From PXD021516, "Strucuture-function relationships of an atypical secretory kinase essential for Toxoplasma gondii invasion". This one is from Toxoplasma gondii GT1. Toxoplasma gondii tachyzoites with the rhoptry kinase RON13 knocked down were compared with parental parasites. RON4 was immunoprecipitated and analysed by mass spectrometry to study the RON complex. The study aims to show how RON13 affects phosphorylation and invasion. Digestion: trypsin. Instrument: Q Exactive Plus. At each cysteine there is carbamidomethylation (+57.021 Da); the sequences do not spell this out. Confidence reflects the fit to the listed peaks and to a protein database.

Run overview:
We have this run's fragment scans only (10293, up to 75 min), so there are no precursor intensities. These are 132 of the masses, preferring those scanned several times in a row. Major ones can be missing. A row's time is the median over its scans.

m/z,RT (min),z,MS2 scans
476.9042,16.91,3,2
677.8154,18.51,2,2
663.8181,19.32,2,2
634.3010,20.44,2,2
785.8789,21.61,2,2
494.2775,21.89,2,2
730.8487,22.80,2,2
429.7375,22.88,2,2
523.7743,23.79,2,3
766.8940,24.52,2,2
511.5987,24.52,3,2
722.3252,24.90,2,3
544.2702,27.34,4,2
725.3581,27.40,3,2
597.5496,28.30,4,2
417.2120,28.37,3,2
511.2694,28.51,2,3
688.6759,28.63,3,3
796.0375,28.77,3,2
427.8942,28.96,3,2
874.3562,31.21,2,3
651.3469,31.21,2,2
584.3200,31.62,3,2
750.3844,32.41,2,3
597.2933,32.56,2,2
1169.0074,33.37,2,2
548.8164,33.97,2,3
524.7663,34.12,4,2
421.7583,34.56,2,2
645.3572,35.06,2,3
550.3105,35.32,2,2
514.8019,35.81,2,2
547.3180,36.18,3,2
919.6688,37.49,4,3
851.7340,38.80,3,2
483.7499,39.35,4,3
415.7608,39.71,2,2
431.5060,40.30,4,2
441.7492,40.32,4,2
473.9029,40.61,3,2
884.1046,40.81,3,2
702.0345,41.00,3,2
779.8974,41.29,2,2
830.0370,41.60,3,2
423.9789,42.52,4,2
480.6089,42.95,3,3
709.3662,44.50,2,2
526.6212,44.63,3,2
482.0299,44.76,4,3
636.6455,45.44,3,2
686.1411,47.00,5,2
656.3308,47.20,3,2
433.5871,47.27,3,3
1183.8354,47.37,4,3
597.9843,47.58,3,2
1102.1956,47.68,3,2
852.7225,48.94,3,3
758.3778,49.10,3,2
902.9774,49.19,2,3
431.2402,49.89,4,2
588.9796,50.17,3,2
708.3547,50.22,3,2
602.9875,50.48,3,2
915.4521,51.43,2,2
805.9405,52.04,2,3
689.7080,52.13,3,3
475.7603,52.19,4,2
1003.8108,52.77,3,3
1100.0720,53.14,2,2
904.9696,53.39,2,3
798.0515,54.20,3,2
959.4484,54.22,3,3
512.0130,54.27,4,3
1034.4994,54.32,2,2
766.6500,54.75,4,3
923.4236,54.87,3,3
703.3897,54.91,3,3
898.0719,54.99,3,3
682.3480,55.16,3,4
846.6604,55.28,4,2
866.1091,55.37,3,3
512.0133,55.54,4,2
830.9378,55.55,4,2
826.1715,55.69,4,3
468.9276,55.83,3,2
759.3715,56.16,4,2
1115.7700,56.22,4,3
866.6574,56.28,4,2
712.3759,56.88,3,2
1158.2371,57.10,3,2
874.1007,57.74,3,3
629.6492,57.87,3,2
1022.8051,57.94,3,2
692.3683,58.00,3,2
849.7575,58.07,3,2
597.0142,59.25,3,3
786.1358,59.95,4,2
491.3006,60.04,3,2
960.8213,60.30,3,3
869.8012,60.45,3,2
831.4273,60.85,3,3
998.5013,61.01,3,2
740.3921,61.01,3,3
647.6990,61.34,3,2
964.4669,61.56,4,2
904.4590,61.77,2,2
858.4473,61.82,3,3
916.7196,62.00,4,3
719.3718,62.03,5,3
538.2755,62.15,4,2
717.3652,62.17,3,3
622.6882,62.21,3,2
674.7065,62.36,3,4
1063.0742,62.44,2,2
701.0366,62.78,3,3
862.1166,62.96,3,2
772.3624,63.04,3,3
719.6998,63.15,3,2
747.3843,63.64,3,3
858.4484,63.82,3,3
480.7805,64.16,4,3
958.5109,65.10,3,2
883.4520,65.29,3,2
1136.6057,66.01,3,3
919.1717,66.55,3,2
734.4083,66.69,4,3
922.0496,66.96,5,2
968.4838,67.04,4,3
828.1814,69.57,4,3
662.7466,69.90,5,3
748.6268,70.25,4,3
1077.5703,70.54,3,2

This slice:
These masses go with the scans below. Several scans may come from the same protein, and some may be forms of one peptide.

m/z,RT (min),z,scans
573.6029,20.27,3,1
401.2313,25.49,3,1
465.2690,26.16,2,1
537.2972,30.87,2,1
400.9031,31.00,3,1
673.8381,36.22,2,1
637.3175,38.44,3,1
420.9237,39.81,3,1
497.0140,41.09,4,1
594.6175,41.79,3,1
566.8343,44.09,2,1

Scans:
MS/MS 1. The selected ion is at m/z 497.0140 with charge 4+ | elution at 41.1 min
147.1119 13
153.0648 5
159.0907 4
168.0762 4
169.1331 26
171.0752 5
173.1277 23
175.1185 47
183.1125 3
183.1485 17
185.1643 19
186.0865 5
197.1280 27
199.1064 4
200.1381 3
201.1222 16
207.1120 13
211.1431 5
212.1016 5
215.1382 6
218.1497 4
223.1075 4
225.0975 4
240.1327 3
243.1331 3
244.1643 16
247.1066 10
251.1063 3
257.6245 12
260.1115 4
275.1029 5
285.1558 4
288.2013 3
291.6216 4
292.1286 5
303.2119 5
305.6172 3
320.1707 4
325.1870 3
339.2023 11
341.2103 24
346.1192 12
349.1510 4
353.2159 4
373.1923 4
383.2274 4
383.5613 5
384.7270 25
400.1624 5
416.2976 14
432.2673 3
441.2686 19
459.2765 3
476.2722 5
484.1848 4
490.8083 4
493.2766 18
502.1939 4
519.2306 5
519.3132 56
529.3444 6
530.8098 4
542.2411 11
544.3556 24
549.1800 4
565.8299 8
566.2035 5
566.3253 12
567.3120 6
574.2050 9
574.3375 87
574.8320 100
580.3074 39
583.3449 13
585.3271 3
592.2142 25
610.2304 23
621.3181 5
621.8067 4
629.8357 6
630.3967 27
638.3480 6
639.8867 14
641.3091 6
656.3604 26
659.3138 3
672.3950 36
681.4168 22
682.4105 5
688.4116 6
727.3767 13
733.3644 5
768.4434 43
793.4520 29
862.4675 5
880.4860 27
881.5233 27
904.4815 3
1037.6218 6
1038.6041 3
Peak identities:
  574.8320 y10-NH3++
  574.3375 y10-H2O++
  519.3132 y9++
  175.1185 y1
  768.4434 y6
  881.5233 y7
  592.2142 b5-H2O
  384.7270 y6++
  341.2103 y5++
  544.3556 y4
  610.2304 b5
  173.1277 internal LS-CO
  681.4168 y5
  441.2686 y7++
  183.1485 internal PL-CO
  201.1222 internal LS
  639.8867 y11++
  416.2976 y3
  583.3449 y10++
  339.2023 internal PLQ
  688.4116 y12++
  1037.6218 y9
  211.1431 internal PL
  186.0865 internal QG
  303.2119 y2
  292.1286 b2
  275.1029 b2-NH3
  225.0975 internal SH
  349.1510 b3
  490.8083 y8++
  285.1558 internal QGV
  199.1064 internal TP
  183.1125 internal LS-H2O
  459.2765 y12+++
  200.1381 y3-NH3++
  432.2673 y7-H2O++
Possible sequences: {"QYGCTPLQGVLSHQLKR": 0.99}

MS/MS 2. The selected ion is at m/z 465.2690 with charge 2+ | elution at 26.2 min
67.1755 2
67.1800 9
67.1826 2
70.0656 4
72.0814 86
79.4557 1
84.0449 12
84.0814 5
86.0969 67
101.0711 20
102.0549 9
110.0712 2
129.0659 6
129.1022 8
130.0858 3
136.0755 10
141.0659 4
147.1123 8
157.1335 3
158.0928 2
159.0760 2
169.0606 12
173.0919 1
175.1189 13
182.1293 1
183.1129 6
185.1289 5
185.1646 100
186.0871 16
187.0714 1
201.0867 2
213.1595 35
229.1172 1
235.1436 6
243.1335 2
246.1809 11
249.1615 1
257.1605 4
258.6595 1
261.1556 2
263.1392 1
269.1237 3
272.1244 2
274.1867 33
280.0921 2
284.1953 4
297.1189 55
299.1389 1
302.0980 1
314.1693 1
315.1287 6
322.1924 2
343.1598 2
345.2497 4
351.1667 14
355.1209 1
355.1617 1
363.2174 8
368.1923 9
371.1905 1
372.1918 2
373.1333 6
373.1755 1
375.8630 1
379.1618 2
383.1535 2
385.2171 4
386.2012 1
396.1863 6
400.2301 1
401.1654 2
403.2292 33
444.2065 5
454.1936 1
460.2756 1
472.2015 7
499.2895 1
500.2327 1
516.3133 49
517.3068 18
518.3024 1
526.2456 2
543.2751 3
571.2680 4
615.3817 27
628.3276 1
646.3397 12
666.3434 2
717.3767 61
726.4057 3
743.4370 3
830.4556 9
Peak identities:
  185.1646 a2
  72.0814 imm. V
  86.0969 imm. L/I
  717.3767 y7
  213.1595 b2
  84.0449 imm. E-H2O
  646.3397 y6
  246.1809 y2
  830.4556 y8
  102.0549 imm. E
  129.1022 y1-H2O
  147.1123 y1
  373.1333 internal AEGD
  84.0814 imm. K-NH3
  185.1289 internal LA
  284.1953 b3
  345.2497 y3
  157.1335 internal LA-CO
  130.0858 y1-NH3
  201.0867 internal AE
  666.3434 b7-H2O
  401.1654 internal EGDV
  272.1244 internal GDV
  499.2895 y5-H2O
  302.0980 internal EGD
  628.3276 y6-H2O
  173.0919 internal AE-CO
  314.1693 internal LAE
  371.1905 internal LAEG
  460.2756 y4
Possible sequences: {"VLAEGDVVK": 0.99}
Likely interfering peptide: EGQVLEVR [z=2] - y1 175.1189, b2 187.0714, y2 274.1867, b3 315.1287, y3 403.2292, y4 516.3133, y5 615.3817, y6 743.4370

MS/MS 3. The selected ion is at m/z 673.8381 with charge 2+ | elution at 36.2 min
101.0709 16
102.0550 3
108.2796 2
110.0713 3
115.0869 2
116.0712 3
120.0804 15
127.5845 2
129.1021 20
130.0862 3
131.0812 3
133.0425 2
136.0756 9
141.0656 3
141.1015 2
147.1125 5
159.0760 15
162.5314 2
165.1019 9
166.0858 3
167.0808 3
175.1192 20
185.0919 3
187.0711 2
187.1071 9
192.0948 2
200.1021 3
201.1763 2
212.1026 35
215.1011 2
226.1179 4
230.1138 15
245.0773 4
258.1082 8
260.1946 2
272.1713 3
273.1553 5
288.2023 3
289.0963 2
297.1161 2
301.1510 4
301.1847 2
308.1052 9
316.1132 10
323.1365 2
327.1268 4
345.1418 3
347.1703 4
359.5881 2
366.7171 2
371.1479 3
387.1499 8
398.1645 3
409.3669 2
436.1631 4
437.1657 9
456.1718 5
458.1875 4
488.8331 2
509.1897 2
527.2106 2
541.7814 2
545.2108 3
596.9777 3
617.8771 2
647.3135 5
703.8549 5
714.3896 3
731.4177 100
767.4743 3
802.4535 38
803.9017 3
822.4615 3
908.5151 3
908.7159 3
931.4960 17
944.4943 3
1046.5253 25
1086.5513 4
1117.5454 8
Peak identities:
  731.4177 y6
  802.4535 y7
  212.1026 b3-H2O
  1046.5253 y9
  175.1192 y1
  931.4960 y8
  101.0709 imm. Q
  159.0760 b2
  230.1138 b3
  120.0804 imm. F
  316.1132 internal ADE
  258.1082 internal AAD
  387.1499 internal AADE
  273.1553 a4
  245.0773 internal DE
  301.1510 b4
  347.1703 internal AFQ
  141.0656 b2-H2O
  288.2023 y2
  398.1645 b5-H2O
  714.3896 y6-NH3
  131.0812 a2
  102.0550 imm. E
  345.1418 internal SAAD
  187.0711 internal AD
  527.2106 b6-H2O
Possible sequences: {"ASAADEAPAFQIR": 0.99}

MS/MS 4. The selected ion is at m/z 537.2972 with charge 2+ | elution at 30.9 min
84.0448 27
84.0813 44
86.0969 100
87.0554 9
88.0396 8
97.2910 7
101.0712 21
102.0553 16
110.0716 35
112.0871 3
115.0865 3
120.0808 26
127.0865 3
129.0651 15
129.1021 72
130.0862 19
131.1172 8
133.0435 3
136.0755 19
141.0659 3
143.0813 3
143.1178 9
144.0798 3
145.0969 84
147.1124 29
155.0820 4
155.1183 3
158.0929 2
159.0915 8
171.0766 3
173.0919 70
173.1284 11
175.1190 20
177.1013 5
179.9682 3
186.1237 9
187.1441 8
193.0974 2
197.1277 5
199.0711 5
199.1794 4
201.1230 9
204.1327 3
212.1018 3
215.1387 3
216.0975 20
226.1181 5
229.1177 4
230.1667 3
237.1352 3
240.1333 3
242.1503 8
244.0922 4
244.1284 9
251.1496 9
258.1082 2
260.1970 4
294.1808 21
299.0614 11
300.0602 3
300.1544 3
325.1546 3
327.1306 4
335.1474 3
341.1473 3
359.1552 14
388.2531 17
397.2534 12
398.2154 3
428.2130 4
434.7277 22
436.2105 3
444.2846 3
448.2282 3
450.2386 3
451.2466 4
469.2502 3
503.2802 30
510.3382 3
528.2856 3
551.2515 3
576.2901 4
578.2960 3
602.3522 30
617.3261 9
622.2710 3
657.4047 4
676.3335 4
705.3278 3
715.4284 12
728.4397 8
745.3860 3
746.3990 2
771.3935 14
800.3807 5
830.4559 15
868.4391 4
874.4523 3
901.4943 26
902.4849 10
Peak identities:
  86.0969 imm. L/I
  145.0969 a2
  129.1021 y1-H2O
  173.0919 b2
  84.0813 imm. K-NH3
  602.3522 y6
  503.2802 y5
  147.1124 y1
  901.4943 y9
  101.0712 internal GA-CO
  130.0862 y1-NH3
  388.2531 y4
  830.4559 y8
  129.0651 internal GA
  359.1552 b4
  715.4284 y7
  201.1230 internal DI-CO
  244.1284 b3
  88.0396 imm. D
  242.1503 internal GAL
  226.1181 b3-H2O
  229.1177 internal DI
  244.0922 internal N[+0.9840]GA
  260.1970 y2
  155.0820 b2-H2O
  451.2466 y9++
  528.2856 p-H2O++
  143.0813 internal AA
  115.0865 internal AA-CO
  300.1544 internal ADI
  341.1473 b4-H2O
  258.1082 internal AAD
Possible sequences: {"TAADIVN[+0.9840]GALK": 0.99}

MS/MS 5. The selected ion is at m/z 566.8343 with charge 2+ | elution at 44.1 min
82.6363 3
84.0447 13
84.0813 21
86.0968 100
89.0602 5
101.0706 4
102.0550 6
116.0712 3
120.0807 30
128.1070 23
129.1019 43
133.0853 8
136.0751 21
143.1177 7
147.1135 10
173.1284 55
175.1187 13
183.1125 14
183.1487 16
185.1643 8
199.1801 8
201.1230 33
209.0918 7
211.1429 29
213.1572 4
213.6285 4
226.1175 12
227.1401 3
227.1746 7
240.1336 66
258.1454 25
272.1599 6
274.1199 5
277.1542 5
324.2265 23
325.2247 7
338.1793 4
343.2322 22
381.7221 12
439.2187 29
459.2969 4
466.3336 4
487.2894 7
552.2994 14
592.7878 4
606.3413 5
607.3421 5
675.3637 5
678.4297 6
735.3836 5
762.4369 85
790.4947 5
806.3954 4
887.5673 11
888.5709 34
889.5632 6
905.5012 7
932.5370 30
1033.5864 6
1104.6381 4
Peak identities:
  86.0968 imm. L/I
  762.4369 y6
  240.1336 b3-H2O
  173.1284 a2
  129.1019 y1-H2O
  201.1230 b2
  932.5370 y8
  439.2187 y3
  211.1429 internal LP
  258.1454 b3
  324.2265 internal LPL
  136.0751 imm. Y
  84.0813 imm. K-NH3
  183.1487 internal LP-CO
  552.2994 y4
  183.1125 b2-H2O
  84.0447 imm. E-H2O
  381.7221 y6++
  147.1135 y1
  199.1801 internal LL-CO
  487.2894 internal PLLY
  227.1746 internal LL
  272.1599 internal TGL
  102.0550 imm. E
  1033.5864 y9
  277.1542 internal LY
Possible sequences: {"VTGLPLLYEK": 0.99}

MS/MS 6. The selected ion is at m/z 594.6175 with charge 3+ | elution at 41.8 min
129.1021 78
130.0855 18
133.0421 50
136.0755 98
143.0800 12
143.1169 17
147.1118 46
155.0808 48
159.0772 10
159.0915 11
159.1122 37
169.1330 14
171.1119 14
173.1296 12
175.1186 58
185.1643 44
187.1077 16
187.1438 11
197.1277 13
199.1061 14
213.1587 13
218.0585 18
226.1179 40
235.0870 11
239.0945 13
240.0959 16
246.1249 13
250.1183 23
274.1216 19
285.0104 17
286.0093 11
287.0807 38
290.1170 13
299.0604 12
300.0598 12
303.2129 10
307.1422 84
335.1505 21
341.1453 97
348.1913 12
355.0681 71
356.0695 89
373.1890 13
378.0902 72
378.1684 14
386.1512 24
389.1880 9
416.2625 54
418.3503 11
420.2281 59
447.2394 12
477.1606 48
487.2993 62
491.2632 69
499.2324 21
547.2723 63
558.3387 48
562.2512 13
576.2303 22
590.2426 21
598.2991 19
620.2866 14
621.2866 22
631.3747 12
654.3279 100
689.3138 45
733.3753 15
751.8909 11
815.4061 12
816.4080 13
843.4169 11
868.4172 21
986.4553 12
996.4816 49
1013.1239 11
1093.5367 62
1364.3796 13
Peak identities:
  654.3279 y5
  136.0755 imm. Y
  341.1453 internal PGAD
  307.1422 y2
  129.1021 y1-H2O
  378.0902 internal CGC
  491.2632 y4
  547.2723 y10++
  1093.5367 y10
  420.2281 y3
  133.0421 imm. C(cam)
  996.4816 y9
  477.1606 internal CGCV
  147.1118 y1
  689.3138 b6
  185.1643 a2
  226.1179 internal PGA
  868.4172 y7
  590.2426 b5
  130.0855 y1-NH3
  378.1684 internal DVY
  373.1890 b3
  290.1170 y2-NH3
  562.2512 a5
  213.1587 b2
  348.1913 internal YAL
Possible sequences: {"VICGCVPGADVYALCK": 0.99}

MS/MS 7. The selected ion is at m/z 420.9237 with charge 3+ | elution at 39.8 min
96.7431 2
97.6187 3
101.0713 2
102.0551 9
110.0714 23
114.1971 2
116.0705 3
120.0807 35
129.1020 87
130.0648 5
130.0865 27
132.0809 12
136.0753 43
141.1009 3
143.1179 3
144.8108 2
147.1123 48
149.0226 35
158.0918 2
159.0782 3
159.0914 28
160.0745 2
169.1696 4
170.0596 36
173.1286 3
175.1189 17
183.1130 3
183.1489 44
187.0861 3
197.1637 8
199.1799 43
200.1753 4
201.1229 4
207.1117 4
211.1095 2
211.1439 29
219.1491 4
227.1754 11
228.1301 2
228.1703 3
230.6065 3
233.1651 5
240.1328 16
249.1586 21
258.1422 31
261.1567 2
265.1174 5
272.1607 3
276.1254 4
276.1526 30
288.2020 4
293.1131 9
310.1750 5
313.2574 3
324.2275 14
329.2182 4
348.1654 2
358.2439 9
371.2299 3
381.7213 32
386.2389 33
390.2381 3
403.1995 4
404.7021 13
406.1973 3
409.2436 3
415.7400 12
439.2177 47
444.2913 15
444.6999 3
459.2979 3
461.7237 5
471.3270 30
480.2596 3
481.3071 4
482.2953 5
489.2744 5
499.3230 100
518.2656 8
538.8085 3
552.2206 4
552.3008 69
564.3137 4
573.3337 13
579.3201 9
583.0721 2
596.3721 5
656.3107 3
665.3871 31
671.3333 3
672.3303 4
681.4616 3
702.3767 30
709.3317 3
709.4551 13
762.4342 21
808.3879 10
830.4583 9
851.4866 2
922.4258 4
Against scan 5, this peptide measures about 128.10 Da heavier. Shared peaks include scan 5's y1, y3, y4, y6 and y6++. Shifted by that mass: scan 5's b2 to 329.2182 (b3 here), b3 to 386.2389 (b4 here).
Peak identities:
  499.3230 b5
  129.1020 y1-H2O
  552.3008 y4
  147.1123 y1
  439.2177 y3
  136.0753 imm. Y
  199.1799 internal LL-CO
  386.2389 b4
  381.7213 y6++
  258.1422 y2-H2O
  665.3871 y5
  471.3270 a5
  276.1526 y2
  211.1439 b2-NH3
  130.0865 y1-NH3
  762.4342 y6
  324.2275 internal LPL
  709.4551 b7
  227.1754 internal LL
  102.0551 imm. E
  358.2439 a4
  293.1131 internal YE
  482.2953 b5-NH3
  265.1174 internal YE-CO
  596.3721 b6
  201.1229 internal VT
  481.3071 b5-H2O
  329.2182 b3
  200.1753 a2
  183.1130 internal VT-H2O
  390.2381 internal LLY
  681.4616 a7
  228.1703 b2
  173.1286 internal VT-CO
  406.1973 internal LYE
  371.2299 internal VTGL
  272.1607 internal TGL
  211.1095 y3-H2O++
Possible sequences: {"KVTGLPLLYEK": 0.99}

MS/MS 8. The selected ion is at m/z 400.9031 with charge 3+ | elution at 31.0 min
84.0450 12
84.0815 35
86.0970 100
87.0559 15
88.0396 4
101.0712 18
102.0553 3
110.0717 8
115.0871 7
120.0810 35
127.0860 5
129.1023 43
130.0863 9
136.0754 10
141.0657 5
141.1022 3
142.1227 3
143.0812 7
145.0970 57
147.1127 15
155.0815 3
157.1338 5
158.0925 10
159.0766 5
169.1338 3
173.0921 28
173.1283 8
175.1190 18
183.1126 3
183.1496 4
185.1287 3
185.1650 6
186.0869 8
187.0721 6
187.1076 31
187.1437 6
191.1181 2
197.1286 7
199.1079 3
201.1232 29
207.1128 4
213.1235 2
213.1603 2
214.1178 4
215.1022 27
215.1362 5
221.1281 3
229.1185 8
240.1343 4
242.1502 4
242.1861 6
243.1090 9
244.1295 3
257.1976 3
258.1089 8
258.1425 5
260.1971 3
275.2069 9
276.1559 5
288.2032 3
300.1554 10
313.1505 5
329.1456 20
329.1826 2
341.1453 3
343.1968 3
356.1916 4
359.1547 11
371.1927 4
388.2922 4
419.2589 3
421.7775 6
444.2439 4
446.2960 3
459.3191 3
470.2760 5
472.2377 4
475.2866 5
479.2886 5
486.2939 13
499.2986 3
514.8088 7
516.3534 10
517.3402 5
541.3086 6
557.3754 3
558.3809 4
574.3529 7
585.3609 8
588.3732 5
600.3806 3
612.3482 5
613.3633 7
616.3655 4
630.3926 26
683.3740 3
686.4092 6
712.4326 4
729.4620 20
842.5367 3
Relative to scan 4, the neutral mass is about 127.11 Da heavier. Shared peaks include that scan's b2, b3, b4 and y1. Moved by the same mass, divided by the ion's charge: scan 4's y5 to 630.3926 (y6 here), y6 to 729.4620 (y7 here), y7 to 842.5367 (y8 here), y9++ to 514.8088 (y10++ here).
Peak identities:
  86.0970 imm. L/I
  145.0970 a2
  129.1023 y1-H2O
  84.0815 imm. K-NH3
  173.0921 b2
  630.3926 y6
  729.4620 y7
  87.0559 imm. N
  147.1127 y1
  359.1547 b4
  516.3534 y5
  300.1554 internal ADI
  275.2069 y2
  243.1090 internal NGA
  130.0863 y1-NH3
  258.1089 internal AAD
  514.8088 y10++
  613.3633 y6-NH3
  421.7775 y8++
  479.2886 y9++
  88.0396 imm. D
  388.2922 y3
  444.2439 a5
  356.1916 internal NGAL
  472.2377 b5
  242.1502 internal GAL
  371.1927 internal AADI
  712.4326 y7-NH3
  155.0815 b2-H2O
  842.5367 y8
  244.1295 b3
  341.1453 b4-H2O
  257.1976 y2-H2O
Possible sequences: {"TAADIVNGALKK": 0.99}

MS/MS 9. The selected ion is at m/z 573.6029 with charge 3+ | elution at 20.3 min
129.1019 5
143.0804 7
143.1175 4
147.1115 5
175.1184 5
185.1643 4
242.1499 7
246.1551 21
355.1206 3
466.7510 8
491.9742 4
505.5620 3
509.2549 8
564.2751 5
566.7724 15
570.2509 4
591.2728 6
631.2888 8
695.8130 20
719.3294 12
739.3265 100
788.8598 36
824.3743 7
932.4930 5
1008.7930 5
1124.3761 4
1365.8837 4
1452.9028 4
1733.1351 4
Peak identities:
  739.3265 y14++
  788.8598 y15++
  246.1551 y2
  695.8130 y13++
  566.7724 y11++
  719.3294 y7
  631.2888 y12++
  509.2549 y10++
  143.0804 b2
  242.1499 b3
  824.3743 y16++
  591.2728 y5
  175.1184 y1
Possible sequences: {"AAVSEEDRAAGASEEAR": 0.99}

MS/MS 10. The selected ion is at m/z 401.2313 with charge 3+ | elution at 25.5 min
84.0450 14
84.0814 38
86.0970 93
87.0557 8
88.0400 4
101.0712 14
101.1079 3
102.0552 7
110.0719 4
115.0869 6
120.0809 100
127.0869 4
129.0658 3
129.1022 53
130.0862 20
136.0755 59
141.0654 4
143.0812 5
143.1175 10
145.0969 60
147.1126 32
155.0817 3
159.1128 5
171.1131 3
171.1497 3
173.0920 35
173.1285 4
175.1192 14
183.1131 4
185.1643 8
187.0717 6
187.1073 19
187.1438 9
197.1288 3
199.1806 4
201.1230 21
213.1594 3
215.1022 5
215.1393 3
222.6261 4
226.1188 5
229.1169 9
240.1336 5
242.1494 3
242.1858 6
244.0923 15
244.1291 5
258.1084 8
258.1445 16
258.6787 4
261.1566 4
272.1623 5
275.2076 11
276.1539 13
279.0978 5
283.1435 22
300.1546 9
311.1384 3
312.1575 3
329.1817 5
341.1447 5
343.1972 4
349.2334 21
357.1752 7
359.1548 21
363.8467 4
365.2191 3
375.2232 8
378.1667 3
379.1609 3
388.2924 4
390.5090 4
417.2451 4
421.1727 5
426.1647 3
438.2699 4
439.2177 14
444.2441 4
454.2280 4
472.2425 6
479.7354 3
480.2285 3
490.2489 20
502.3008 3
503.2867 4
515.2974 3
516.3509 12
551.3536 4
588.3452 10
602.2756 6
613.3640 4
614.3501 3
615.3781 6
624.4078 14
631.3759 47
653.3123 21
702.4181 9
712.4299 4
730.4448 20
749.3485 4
Compared with scan 8, the neutral mass is about 0.98 Da heavier. Recurring here: scan 8's b2, b3, b4, b5, y1, y2, y3 and y5. Shifted by that mass, divided by the ion's charge: that scan's y6 to 631.3759, y7 to 730.4448, y10++ to 515.2974.
Peak identities:
  86.0970 imm. L/I
  145.0969 a2
  129.1022 y1-H2O
  631.3759 y6
  84.0814 imm. K-NH3
  173.0920 b2
  147.1126 y1
  359.1548 b4
  730.4448 y7
  130.0862 y1-NH3
  244.0923 internal N[+0.9840]GA
  516.3509 y5
  275.2076 y2
  300.1546 internal ADI
  258.1084 internal AAD
  357.1752 internal N[+0.9840]GAL
  472.2425 b5
  244.1291 b3
  226.1188 b3-H2O
  341.1447 b4-H2O
  444.2441 a5
  258.6787 y5++
  388.2924 y3
  88.0400 imm. D
  454.2280 b5-H2O
  155.0817 b2-H2O
  101.1079 imm. K
  515.2974 y10++
  614.3501 y6-NH3
  242.1494 internal GAL
Possible sequences: {"TAADIVN[+0.9840]GALKK": 0.99}

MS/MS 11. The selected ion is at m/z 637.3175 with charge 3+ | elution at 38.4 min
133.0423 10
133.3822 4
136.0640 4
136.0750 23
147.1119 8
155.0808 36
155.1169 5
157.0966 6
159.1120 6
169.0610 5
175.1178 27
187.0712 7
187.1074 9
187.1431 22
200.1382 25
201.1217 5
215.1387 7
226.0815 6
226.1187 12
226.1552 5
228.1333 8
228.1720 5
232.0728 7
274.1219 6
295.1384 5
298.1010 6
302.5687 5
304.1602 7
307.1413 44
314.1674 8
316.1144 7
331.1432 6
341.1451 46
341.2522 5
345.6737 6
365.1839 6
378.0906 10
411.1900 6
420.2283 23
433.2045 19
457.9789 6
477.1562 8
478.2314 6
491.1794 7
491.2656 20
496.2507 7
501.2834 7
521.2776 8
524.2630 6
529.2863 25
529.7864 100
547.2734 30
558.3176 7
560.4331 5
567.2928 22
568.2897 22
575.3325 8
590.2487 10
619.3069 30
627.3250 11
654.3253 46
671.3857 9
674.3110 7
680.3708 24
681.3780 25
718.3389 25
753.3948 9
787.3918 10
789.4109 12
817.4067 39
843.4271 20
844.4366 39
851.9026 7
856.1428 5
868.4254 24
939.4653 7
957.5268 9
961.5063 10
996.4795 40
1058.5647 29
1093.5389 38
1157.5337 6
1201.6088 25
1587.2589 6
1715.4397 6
Against scan 6, this peptide measures about 128.10 Da heavier. Recurring here: that scan's y2, y3, y4, y5, y7, y9, y10 and y10++. Moved by the same mass: that scan's b2 to 341.2522 (b3 here), b3 to 501.2834 (b4 here), b5 to 718.3389 (b6 here), b6 to 817.4067 (b7 here).
Peak identities:
  341.1451 internal PGAD
  654.3253 y5
  307.1413 y2
  996.4795 y9
  817.4067 b7
  1093.5389 y10
  547.2734 y10++
  718.3389 b6
  868.4254 y7
  420.2283 y3
  136.0750 imm. Y
  491.2656 y4
  789.4109 a7
  226.1187 internal PGA
  378.0906 internal CGC
  133.0423 imm. C(cam)
  753.3948 y6
  477.1562 internal CGCV
  147.1119 y1
  501.2834 b4
  939.4653 y8
  558.3176 b5
  1157.5337 b11
  331.1432 internal ICG
  341.2522 b3
  228.1720 b2
Possible sequences: {"KVICGCVPGADVYALCK": 0.99}

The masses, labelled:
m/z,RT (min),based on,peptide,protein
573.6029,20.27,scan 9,AAVSEEDRAAGASEEAR,Nucleosome assembly protein (Nap) protein (S7UZP6)
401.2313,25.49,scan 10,TAADIVN[+0.9840]GALKK,Putative proliferation-associated protein 2G4 (A0A125YVJ6)
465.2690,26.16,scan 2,VLAEGDVVK,Putative proliferation-associated protein 2G4 (A0A125YVJ6)
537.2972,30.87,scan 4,TAADIVN[+0.9840]GALK,Putative proliferation-associated protein 2G4 (A0A125YVJ6)
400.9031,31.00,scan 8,TAADIVNGALKK,Putative proliferation-associated protein 2G4 (A0A125YVJ6)
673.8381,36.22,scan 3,ASAADEAPAFQIR,Nucleosome assembly protein (Nap) protein (S7UZP6)
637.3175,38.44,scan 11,KVICGCVPGADVYALCK,Putative proliferation-associated protein 2G4 (A0A125YVJ6)
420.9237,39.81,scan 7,KVTGLPLLYEK,Putative proliferation-associated protein 2G4 (A0A125YVJ6)
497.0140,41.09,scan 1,QYGCTPLQGVLSHQLKR,Putative proliferation-associated protein 2G4 (A0A125YVJ6)
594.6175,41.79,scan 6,VICGCVPGADVYALCK,Putative proliferation-associated protein 2G4 (A0A125YVJ6)
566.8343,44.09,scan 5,VTGLPLLYEK,Putative proliferation-associated protein 2G4 (A0A125YVJ6)

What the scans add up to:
- Scans 1, 2, 4, 5, 6, 7, 8, 10 and 11: 8 peptides of Putative proliferation-associated protein 2G4 (TGGT1_279390, A0A125YVJ6). These scans cover residues 85-112, 166-174, 255-271 and 411-421 of its 462 residues.
- Scans 3 and 9: 2 peptides of Nucleosome assembly protein (Nap) protein (TGGT1_256060, S7UZP6). These scans cover residues 340-356 and 441-453 of its 812 residues.